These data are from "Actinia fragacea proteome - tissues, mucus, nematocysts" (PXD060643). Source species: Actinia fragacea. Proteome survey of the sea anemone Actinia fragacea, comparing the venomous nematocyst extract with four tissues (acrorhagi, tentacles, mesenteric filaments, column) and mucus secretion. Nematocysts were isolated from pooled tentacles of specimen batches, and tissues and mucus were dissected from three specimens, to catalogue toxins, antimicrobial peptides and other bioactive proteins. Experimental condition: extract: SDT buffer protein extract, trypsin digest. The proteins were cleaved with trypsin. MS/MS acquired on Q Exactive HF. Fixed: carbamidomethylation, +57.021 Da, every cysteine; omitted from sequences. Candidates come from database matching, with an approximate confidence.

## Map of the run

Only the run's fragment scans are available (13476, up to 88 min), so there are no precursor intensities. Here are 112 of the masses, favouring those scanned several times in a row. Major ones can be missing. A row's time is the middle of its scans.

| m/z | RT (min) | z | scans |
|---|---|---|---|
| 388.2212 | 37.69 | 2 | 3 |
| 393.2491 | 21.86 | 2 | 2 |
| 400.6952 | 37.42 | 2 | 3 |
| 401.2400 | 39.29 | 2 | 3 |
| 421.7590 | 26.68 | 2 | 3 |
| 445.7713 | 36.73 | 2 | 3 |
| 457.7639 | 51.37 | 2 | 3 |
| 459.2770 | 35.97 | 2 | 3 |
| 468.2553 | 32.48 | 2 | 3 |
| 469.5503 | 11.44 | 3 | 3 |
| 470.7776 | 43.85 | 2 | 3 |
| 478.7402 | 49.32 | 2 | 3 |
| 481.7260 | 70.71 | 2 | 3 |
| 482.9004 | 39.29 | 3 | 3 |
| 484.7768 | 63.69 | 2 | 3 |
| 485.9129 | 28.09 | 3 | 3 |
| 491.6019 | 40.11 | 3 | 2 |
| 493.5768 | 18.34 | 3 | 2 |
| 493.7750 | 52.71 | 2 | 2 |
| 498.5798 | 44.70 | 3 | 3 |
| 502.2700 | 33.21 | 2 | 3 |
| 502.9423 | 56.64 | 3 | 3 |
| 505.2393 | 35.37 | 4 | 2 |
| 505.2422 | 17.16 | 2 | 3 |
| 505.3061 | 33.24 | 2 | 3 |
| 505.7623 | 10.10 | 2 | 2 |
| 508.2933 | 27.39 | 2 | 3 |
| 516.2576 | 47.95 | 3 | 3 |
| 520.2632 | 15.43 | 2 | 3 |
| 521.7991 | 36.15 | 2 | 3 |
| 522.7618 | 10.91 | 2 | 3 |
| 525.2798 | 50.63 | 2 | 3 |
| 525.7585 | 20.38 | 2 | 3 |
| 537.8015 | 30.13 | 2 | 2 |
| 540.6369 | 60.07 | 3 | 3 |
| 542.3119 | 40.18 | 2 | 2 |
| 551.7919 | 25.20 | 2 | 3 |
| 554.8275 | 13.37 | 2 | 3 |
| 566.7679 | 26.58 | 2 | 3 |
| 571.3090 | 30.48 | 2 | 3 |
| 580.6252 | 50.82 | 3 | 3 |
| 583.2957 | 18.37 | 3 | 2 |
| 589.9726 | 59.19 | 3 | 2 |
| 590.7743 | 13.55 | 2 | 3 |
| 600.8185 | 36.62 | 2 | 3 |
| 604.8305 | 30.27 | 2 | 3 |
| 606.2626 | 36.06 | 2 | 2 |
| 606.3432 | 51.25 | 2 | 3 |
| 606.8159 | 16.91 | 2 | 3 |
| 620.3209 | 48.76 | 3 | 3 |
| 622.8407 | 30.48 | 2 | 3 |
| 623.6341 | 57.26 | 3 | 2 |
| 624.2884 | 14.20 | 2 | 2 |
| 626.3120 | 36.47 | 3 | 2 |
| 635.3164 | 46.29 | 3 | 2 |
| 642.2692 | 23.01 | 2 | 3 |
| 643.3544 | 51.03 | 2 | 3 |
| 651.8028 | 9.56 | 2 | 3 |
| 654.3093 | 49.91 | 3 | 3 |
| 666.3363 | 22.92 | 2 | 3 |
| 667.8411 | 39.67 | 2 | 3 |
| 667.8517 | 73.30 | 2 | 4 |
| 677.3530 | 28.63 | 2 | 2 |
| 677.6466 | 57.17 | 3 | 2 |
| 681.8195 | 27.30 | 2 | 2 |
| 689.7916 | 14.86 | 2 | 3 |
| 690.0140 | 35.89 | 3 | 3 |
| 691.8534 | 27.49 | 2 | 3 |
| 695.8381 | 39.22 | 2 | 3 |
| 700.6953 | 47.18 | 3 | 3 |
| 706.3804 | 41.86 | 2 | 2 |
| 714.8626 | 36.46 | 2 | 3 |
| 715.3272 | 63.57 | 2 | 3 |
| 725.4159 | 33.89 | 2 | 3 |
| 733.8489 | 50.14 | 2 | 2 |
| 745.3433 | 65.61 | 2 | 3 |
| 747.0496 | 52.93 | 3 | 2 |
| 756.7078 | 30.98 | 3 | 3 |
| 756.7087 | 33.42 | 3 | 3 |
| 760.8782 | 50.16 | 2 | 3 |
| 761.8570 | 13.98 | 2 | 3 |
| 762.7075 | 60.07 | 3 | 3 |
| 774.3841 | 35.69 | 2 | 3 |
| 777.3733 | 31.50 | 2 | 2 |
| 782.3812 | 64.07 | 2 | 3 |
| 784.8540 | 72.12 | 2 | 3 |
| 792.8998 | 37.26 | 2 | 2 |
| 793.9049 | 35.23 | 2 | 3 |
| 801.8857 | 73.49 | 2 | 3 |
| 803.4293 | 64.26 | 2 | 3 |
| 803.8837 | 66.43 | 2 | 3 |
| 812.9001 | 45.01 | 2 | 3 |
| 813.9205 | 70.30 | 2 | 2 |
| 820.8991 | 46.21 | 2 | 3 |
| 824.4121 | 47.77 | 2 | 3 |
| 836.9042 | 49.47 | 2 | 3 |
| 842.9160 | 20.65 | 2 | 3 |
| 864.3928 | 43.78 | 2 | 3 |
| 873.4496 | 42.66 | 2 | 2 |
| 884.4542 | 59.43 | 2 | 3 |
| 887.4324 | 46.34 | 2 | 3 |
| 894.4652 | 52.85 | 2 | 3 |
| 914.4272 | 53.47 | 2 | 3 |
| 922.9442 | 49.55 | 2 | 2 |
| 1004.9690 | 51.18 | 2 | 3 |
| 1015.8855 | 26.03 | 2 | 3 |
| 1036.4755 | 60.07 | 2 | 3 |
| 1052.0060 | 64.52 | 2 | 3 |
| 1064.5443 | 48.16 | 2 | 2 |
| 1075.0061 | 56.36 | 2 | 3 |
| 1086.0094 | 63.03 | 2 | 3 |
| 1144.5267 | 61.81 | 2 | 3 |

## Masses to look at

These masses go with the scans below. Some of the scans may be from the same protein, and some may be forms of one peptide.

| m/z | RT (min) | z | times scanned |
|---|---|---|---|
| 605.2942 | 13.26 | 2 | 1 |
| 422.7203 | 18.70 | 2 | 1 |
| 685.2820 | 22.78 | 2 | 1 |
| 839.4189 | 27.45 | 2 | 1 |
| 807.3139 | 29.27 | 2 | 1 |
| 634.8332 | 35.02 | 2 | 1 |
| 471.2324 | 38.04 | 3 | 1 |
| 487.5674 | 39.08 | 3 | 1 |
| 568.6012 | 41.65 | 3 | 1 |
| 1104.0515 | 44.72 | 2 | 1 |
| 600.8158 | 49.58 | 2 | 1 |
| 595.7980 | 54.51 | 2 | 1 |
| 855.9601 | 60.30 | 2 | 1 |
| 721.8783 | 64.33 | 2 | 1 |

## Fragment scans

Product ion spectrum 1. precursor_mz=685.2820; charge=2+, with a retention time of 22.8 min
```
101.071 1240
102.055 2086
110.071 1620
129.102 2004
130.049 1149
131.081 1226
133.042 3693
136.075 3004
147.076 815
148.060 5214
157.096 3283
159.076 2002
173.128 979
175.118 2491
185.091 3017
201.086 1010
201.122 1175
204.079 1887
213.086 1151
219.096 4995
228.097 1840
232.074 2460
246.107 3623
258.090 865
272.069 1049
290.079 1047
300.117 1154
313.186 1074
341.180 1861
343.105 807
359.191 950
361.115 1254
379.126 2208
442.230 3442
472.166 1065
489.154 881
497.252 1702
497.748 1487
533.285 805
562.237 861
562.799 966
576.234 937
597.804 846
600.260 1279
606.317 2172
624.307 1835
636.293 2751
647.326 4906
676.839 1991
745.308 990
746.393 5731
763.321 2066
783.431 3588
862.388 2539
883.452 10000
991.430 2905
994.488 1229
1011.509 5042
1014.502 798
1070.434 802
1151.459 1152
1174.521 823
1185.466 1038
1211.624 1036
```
Ions assigned:
148.060	y1
219.096	y2
133.042	C(cam) immonium
157.096	a2
185.091	b2
136.075	Y immonium
991.430	b9
862.388	b8
379.126	y3
102.055	E immonium
763.321	b7
600.260	b6
361.115	y3-H2O
300.117	b3
1151.459	b10
130.049	y1-H2O
472.166	b5
1185.466	y10
201.086	y2-H2O
745.308	b7-H2O
576.234	b10 2+
1070.434	y9
Possible identities: {"SPDGDKYVECAE": "confident"}

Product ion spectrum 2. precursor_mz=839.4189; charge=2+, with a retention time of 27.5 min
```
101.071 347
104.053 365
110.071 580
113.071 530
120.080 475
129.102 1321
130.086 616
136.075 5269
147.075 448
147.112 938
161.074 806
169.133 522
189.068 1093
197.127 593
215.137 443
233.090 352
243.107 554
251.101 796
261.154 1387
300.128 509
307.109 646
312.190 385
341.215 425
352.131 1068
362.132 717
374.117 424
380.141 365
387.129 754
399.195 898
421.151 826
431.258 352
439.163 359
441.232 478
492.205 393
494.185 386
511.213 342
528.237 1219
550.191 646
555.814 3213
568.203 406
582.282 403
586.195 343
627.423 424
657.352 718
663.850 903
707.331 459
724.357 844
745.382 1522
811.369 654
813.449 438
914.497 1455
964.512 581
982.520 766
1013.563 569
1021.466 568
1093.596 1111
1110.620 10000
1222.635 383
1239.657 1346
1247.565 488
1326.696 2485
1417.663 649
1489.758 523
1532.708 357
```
Ions assigned:
1110.620	y10
136.075	Y immonium
555.814	y10 2+
1326.696	y12
745.382	y13 2+
914.497	y8
261.154	y2
1239.657	y11
129.102	y1-H2O
1093.596	y10-NH3
189.068	b2
352.131	b3
147.112	y1
663.850	y12 2+
421.151	b4-H2O
161.074	a2
251.101	internal-YS
657.352	y6
362.132	internal-YSE-H2O
1417.663	b13
550.191	b5-H2O
130.086	y1-NH3
197.127	internal-PV
1013.563	y9
1021.466	b9
1489.758	y13
169.133	internal-PV-CO
1247.565	b11
813.449	y7
568.203	b5
1222.635	y11-NH3
104.053	M immonium
380.141	internal-YSE
439.163	b4
233.090	internal-YS-H2O
431.258	y4
Possible identities: {"GMYSEPVTRPEGLNK": "confident"}

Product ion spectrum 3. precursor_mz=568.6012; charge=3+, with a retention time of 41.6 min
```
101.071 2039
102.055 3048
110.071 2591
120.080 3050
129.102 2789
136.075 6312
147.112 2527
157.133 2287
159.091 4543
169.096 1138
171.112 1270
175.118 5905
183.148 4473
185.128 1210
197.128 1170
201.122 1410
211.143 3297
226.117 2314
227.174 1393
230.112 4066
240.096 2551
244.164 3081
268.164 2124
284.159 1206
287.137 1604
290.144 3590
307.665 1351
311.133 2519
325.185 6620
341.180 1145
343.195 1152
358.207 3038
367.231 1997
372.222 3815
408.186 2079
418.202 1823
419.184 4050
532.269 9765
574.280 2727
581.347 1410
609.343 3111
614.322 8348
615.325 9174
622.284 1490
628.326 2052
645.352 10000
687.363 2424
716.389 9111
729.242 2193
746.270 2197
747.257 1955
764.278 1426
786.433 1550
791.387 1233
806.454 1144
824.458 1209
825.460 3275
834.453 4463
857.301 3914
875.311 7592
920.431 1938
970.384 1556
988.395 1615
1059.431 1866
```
Ions assigned:
645.352	y5
532.269	y4
716.389	y6
875.311	b7
136.075	Y immonium
175.118	y1
419.184	y3
857.301	b7-H2O
290.144	y2
102.055	a1
110.071	H immonium
729.242	b6-H2O
628.326	y5-NH3
101.071	Q immonium
747.257	b6
1059.431	b9
988.395	b8
970.384	b8-H2O
Possible identities: {"EYDHSDQIALLEDR": "confident"}

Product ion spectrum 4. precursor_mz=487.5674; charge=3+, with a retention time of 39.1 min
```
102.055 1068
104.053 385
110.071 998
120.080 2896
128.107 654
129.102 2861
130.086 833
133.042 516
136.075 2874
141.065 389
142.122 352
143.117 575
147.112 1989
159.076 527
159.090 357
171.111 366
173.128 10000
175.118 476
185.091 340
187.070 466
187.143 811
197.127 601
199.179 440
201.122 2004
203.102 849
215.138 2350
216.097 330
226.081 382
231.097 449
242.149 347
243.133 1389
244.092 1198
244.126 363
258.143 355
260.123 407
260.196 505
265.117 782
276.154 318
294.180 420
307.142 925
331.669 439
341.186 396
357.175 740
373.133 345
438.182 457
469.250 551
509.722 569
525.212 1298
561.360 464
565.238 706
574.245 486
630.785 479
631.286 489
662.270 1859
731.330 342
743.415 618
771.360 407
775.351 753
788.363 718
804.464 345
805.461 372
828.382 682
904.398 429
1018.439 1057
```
Ions assigned:
173.128	a2
129.102	y1-H2O
215.138	internal-LE-CO
201.122	b2
147.112	y1
662.270	y5
243.133	internal-LE
525.212	y4
244.092	internal-EN
102.055	E immonium
1018.439	y8
110.071	H immonium
307.142	y2
130.086	y1-NH3
775.351	y6
357.175	internal-LEN
565.238	y9-H2O 2+
509.722	y8 2+
133.042	C(cam) immonium
631.286	y10 2+ isotope
574.245	y9 2+
630.785	y10 2+
438.182	y3
904.398	y7
104.053	M immonium
226.081	internal-EN-H2O
373.133	internal-ENE
216.097	internal-EN-CO
Possible identities: {"SILENEIHSMCK": "confident"}

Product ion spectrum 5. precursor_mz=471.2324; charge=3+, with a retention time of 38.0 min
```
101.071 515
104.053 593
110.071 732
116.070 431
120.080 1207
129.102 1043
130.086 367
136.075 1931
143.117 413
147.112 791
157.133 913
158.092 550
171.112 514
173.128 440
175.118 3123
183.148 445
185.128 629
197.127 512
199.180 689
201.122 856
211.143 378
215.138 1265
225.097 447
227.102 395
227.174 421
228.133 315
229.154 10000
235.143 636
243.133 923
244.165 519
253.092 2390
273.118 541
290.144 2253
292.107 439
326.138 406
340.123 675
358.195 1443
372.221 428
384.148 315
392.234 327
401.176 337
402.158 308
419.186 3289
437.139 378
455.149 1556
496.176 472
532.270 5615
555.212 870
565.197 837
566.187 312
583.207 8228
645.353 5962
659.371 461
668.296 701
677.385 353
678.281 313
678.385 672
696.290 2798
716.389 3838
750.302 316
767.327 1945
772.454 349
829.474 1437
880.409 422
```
Relative to scan 3, the neutral mass is about 292.11 Da lighter. Recurring here: scan 3's y1, y2, y3, y4, y5 and y6. Moved by the same mass: that scan's b6 to 455.149 (b4 here), b7 to 583.207 (b5 here), b8 to 696.290 (b6 here), b9 to 767.327 (b7 here).
Ions assigned:
583.207	b5
645.353	y5
532.270	y4
716.389	y6
419.186	y3
175.118	y1
696.290	b6
253.092	b2
290.144	y2
767.327	b7
455.149	b4
829.474	y7
215.138	internal-LE-CO
243.133	internal-LE
157.133	internal-IA-CO
555.212	a5
565.197	b5-H2O
110.071	H immonium
668.296	a6
199.180	internal-LL-CO
340.123	b3
185.128	internal-IA
158.092	y1-NH3
273.118	y2-NH3
101.071	Q immonium
225.097	a2
292.107	b5 2+
880.409	b8
227.174	internal-LL
437.139	b4-H2O
401.176	y3-H2O
750.302	b7-NH3
678.281	b6-H2O
402.158	y3-NH3
Possible identities: {"DHSDQIALLEDR": "confident"}

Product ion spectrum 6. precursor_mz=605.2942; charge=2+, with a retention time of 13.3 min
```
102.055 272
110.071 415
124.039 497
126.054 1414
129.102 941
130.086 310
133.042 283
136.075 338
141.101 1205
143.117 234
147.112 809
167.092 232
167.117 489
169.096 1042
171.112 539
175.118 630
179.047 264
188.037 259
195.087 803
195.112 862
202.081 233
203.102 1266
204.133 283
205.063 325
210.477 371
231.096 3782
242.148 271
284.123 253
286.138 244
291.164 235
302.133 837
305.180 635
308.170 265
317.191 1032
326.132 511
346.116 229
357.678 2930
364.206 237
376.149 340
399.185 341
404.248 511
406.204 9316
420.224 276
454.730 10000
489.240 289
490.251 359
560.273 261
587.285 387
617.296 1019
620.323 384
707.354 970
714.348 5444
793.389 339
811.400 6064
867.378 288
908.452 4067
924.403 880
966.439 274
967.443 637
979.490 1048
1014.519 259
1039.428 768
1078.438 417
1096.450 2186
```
Ions assigned:
454.730	y10 2+
406.204	y9 2+
811.400	y9
714.348	y8
908.452	y10
231.096	b2
357.678	y8 2+
203.102	a2
141.101	internal-AP-CO
979.490	y11
169.096	internal-AP
317.191	y3
617.296	y7
195.112	internal-PP
302.133	b3
175.118	y1
167.117	internal-PP-CO
490.251	y11 2+
399.185	b4
793.389	y9-H2O
489.240	y5
420.224	internal-PPPGA
102.055	E immonium
560.273	y6
284.123	b3-H2O
Possible identities: {"TEAPPPGAGDAAR": "confident"}

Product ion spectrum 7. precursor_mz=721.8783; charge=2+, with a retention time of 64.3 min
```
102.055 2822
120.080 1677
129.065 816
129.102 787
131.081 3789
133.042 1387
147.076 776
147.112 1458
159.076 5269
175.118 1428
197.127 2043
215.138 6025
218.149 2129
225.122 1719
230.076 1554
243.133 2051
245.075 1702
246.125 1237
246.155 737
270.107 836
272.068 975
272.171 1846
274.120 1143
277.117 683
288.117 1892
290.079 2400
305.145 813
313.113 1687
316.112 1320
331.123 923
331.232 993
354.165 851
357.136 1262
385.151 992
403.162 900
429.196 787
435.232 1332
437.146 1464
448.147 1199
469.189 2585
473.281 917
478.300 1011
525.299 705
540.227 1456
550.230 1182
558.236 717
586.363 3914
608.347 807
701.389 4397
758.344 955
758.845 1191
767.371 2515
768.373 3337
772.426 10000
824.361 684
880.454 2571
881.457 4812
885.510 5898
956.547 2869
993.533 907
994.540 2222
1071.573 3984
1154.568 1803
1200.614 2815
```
Ions assigned:
772.426	y7
215.138	a2
885.510	y8
701.389	y6
1071.573	y10
586.363	y5
956.547	y9
102.055	a1
1200.614	y11
469.189	b4-H2O
243.133	b2
225.122	b2-H2O
245.075	internal-ED
540.227	b5-H2O
175.118	y1
316.112	internal-EDA
473.281	y4
354.165	b3-H2O
429.196	internal-LEDA
246.155	y2
558.236	b5
Possible identities: {"ELEDALADLNIAR": "confident"}

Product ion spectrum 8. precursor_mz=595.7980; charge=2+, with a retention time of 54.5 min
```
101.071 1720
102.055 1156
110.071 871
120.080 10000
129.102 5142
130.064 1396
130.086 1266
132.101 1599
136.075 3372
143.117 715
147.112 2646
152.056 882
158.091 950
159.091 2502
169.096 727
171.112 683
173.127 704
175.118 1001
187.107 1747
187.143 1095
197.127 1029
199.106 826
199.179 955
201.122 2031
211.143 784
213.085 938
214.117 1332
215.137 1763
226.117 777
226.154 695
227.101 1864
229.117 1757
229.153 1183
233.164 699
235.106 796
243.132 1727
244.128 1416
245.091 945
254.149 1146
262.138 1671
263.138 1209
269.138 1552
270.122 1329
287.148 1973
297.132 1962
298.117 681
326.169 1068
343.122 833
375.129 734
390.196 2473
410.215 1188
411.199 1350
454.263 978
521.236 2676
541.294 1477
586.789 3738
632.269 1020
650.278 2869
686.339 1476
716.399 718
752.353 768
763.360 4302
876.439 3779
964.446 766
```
Ions assigned:
129.102	y1-H2O
763.360	y7
876.439	y8
586.789	p-H2O 2+
650.278	y6
521.236	y5
147.112	y1
159.091	W immonium
390.196	y4
287.148	a2
297.132	b2-H2O
101.071	a1
262.138	y2
244.128	y2-H2O
411.199	b3-NH3
130.086	y1-NH3
410.215	b3-H2O
102.055	E immonium
632.269	y6-H2O
375.129	internal-MGAD
298.117	b2-NH3
Possible identities: {"QWLLEMGADK": "confident"}

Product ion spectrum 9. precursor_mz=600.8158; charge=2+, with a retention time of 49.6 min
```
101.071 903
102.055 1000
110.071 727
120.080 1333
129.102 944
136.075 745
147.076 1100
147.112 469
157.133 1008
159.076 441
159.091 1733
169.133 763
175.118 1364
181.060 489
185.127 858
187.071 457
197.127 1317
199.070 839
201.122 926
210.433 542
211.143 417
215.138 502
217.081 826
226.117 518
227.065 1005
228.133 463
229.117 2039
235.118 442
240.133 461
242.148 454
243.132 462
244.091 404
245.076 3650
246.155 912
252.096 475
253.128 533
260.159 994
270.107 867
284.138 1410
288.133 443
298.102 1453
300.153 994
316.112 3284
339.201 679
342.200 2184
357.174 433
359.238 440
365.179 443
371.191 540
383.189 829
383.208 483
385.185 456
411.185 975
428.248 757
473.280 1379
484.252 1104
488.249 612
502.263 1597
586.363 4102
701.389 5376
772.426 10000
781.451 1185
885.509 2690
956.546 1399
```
Compared with scan 7, the neutral mass is about 242.12 Da lighter. Shared peaks include that scan's y1, y2, y4, y5, y6, y7, y8 and y9. Moved by the same mass: scan 7's b5 to 316.112 (b3 here).
Ions assigned:
772.426	y7
701.389	y6
586.363	y5
245.076	b2
316.112	b3
885.509	y8
229.117	internal-DL
298.102	b3-H2O
956.546	y9
473.280	y4
175.118	y1
157.133	internal-AL-CO
227.065	b2-H2O
102.055	a1
300.153	internal-DAL
411.185	b4-H2O
201.122	internal-DL-CO
246.155	y2
185.127	internal-AL
217.081	a2
371.191	internal-DALA
228.133	internal-LN
187.071	internal-DA
159.076	internal-DA-CO
359.238	y3
Possible identities: {"EDALADLNIAR": "confident"}

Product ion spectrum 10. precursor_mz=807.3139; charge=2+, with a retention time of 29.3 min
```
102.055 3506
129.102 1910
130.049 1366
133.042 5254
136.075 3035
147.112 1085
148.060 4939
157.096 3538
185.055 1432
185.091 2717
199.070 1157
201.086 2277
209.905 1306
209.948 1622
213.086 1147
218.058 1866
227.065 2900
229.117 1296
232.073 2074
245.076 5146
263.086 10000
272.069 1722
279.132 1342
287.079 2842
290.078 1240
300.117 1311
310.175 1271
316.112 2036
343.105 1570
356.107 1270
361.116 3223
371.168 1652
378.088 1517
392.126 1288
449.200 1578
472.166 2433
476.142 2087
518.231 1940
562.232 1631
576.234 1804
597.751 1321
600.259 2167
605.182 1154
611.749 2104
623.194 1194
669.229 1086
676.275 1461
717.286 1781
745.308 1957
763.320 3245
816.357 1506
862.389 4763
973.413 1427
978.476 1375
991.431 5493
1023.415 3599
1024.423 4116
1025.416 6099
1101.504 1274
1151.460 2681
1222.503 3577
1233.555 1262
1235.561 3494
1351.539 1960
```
Compared with scan 1, the neutral mass is about 244.06 Da heavier. Recurring here: that scan's b5, b6, b7, b8, b9, b10, b10 2+ and y1. Shifted by that mass: scan 1's y3 to 623.194 (y5 here).
Ions assigned:
263.086	y2
991.431	b9
133.042	C(cam) immonium
245.076	y2-H2O
148.060	y1
862.389	b8
1222.503	b11
157.096	a2
102.055	E immonium
763.320	b7
361.116	internal-ECA
136.075	Y immonium
185.091	b2
1151.460	b10
472.166	b5
201.086	internal-AE
600.259	b6
611.749	b11 2+
476.142	internal-CAED
232.073	internal-CA
316.112	internal-AED
1351.539	b12
745.308	b7-H2O
576.234	b10 2+
272.069	internal-EC-H2O
343.105	internal-ECA-H2O
676.275	b12 2+
973.413	b9-H2O
130.049	y1-H2O
300.117	b3
229.117	internal-VE
392.126	y3
290.078	internal-EC
623.194	y5
605.182	y5-H2O
213.086	internal-PD
Possible identities: {"SPDGDKYVECAEDE": "confident"}

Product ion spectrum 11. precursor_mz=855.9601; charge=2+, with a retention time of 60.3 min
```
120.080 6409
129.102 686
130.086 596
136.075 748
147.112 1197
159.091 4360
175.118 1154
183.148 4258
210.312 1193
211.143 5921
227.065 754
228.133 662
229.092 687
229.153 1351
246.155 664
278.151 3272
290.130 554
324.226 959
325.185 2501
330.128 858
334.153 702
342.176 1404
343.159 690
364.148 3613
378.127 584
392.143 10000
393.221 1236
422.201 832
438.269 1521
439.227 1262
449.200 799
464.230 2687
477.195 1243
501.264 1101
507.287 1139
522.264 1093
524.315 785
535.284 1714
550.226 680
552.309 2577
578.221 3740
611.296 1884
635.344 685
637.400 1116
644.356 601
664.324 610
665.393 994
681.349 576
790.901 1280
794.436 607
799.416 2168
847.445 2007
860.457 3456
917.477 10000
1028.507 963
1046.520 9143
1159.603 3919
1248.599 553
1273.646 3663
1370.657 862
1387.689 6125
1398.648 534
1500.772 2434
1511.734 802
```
Ions assigned:
917.477	y8
1046.520	y9
120.080	F immonium
1387.689	y12
211.143	b2
183.148	a2
1159.603	y10
1273.646	y11
860.457	y7
552.309	b5
325.185	internal-PIN
1500.772	y13
799.416	y14 2+
847.445	p-NH3 2+
535.284	b5-NH3
438.269	b4
342.176	internal-INN
790.901	y14-NH3 2+
439.227	internal-PINN
393.221	y3
175.118	y1
637.400	a6
522.264	y4
665.393	b6
1028.507	y9-H2O
324.226	b3
1370.657	y12-NH3
524.315	a5
229.092	internal-NN
635.344	y5
246.155	y2
228.133	internal-IN
794.436	b7
681.349	internal-PINNLE
Possible identities: {"LPINNLEGPQLEFAR": "confident"}

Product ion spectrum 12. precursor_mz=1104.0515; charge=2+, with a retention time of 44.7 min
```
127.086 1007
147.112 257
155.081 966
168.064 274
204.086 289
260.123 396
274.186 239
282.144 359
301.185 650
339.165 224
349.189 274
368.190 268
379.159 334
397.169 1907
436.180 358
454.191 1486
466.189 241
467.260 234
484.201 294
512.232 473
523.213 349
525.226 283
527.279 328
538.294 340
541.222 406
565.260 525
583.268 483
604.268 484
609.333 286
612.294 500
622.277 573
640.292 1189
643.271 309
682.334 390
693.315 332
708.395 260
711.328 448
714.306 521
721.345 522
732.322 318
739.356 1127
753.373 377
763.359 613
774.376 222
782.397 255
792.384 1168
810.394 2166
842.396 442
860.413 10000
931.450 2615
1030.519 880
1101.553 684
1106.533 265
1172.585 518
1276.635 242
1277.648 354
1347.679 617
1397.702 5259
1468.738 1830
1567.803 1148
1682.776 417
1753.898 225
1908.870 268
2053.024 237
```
Ions assigned:
860.413	y8
1397.702	y14
931.450	y9
810.394	b9
397.169	internal-PPSD
1468.738	y15
454.191	b5
640.292	b7
792.384	b9-H2O
1567.803	y16
739.356	b8
127.086	a2
155.081	b2
1030.519	y10
1101.553	y11
1347.679	b15
763.359	y7
622.277	b7-H2O
565.260	y5
721.345	b8-H2O
1172.585	y12
612.294	a7
583.268	internal-PPSDSV
512.232	internal-PPTSE
842.396	y8-H2O
541.222	b6
282.144	internal-PPS
436.180	b5-H2O
1277.648	b14 isotope
523.213	b6-H2O
538.294	internal-PQAAVA
643.271	internal-PPTSEM
484.201	internal-PPSDS
349.189	y3
368.190	internal-APQA
1106.533	b12
147.112	y1
782.397	a9
1276.635	b14
2053.024	y21
467.260	internal-PQAAV
1753.898	y18
339.165	b4
Possible identities: {"GPPSDSVVAPQAAVAPPTSEMAK": "confident"}

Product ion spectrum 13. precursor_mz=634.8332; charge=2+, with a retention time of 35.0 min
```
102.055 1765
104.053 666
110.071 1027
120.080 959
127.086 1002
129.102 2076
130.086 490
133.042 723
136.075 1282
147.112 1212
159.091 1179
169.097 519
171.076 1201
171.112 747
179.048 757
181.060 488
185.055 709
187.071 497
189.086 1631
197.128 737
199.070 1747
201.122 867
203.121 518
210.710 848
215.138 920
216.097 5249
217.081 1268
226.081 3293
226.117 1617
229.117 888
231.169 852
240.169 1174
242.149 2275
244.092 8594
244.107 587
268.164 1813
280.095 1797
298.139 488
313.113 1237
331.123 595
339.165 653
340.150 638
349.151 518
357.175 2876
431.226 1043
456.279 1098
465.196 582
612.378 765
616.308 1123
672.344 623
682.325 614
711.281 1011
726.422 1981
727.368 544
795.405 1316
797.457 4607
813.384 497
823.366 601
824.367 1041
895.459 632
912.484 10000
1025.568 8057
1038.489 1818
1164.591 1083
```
Ions assigned:
912.484	y8
244.092	b2
1025.568	y9
216.097	a2
797.457	y7
226.081	b2-H2O
357.175	b3
242.149	internal-QI
726.422	y6
1038.489	b9
102.055	E immonium
226.117	internal-PQ
456.279	y4
229.117	internal-LD
201.122	internal-LD-CO
231.169	y2
612.378	y5
339.165	b3-H2O
340.150	b3-NH3
895.459	y8-NH3
813.384	b7
187.071	internal-DA
Possible identities: {"NELDANRPQIV": "confident"}

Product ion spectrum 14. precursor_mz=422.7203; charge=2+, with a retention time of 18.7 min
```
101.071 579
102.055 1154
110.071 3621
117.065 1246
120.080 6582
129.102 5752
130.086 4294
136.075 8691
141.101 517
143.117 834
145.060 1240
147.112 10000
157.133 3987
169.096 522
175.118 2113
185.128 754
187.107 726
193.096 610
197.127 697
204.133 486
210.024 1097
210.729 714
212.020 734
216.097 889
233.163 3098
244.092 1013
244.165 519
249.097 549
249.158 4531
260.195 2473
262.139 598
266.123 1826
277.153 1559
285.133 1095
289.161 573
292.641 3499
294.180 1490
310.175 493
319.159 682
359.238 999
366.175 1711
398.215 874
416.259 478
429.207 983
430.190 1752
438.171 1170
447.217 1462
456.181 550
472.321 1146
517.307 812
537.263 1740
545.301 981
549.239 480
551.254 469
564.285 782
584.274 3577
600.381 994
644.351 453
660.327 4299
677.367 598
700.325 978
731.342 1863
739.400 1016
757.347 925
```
Ions assigned:
147.112	y1
120.080	F immonium
129.102	y1-H2O
130.086	y1-NH3
110.071	H immonium
584.274	y5
292.641	y5 2+
233.163	a2
731.342	y6
430.190	y4-NH3
366.175	y6 2+
447.217	y4
438.171	internal-HQGD
429.207	y4-H2O
398.215	b3
319.159	y3
262.139	y2
101.071	Q immonium
Possible identities: {"LFHQGDK": "confident"}

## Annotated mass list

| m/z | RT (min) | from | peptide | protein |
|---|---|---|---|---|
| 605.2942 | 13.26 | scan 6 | TEAPPPGAGDAAR | Piwi-like protein 1 (A0A6P8HSQ4) |
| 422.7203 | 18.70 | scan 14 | LFHQGDK | EGF and laminin G domain-containing protein-like (A0A6P8HRT5) |
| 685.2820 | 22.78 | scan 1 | SPDGDKYVECAE | Myotrophin-like (A0A6P8J7P5) |
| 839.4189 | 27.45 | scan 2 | GMYSEPVTRPEGLNK | Piwi-like protein 1 (A0A6P8HSQ4) |
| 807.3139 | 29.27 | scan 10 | SPDGDKYVECAEDE | Myotrophin-like (A0A6P8J7P5) |
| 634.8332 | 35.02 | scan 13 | NELDANRPQIV | Piwi-like protein 1 (A0A6P8HSQ4) |
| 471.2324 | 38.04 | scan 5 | DHSDQIALLEDR | Tropomyosin-1-like (A0A6P8J928) |
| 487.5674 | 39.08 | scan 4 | SILENEIHSMCK | Tropomyosin-1-like (A0A6P8J928) |
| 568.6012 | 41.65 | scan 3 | EYDHSDQIALLEDR | Tropomyosin-1-like (A0A6P8J928) |
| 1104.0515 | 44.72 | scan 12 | GPPSDSVVAPQAAVAPPTSEMAK | Piwi-like protein 1 (A0A6P8HSQ4) |
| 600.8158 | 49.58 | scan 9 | EDALADLNIAR | Tropomyosin-1-like (A0A6P8J928) |
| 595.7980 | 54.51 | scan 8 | QWLLEMGADK | Myotrophin-like (A0A6P8J7P5) |
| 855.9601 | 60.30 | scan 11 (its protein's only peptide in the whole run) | LPINNLEGPQLEFAR | Uncharacterized protein LOC116295421 (A0A6P8HUV1) (rests on one peptide) |
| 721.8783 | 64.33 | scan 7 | ELEDALADLNIAR | Tropomyosin-1-like (A0A6P8J928) |

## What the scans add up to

- Scans 1, 8 and 10: 3 peptides of Myotrophin-like (LOC116307112, A0A6P8J7P5, Actinia tenebrosa). These scans cover residues 84-93 and 97-110 of its 117 residues.
- Scans 2, 6, 12 and 13: 4 peptides of Piwi-like protein 1 (LOC116294737, A0A6P8HSQ4, Actinia tenebrosa). These scans cover residues 46-58, 76-98, 116-130 and 577-587 of its 899 residues.
- Scans 3, 4, 5, 7 and 9: 5 peptides of Tropomyosin-1-like (LOC116307355, A0A6P8J928, Actinia tenebrosa). These scans cover residues 92-105, 149-160 and 231-243 of its 244 residues.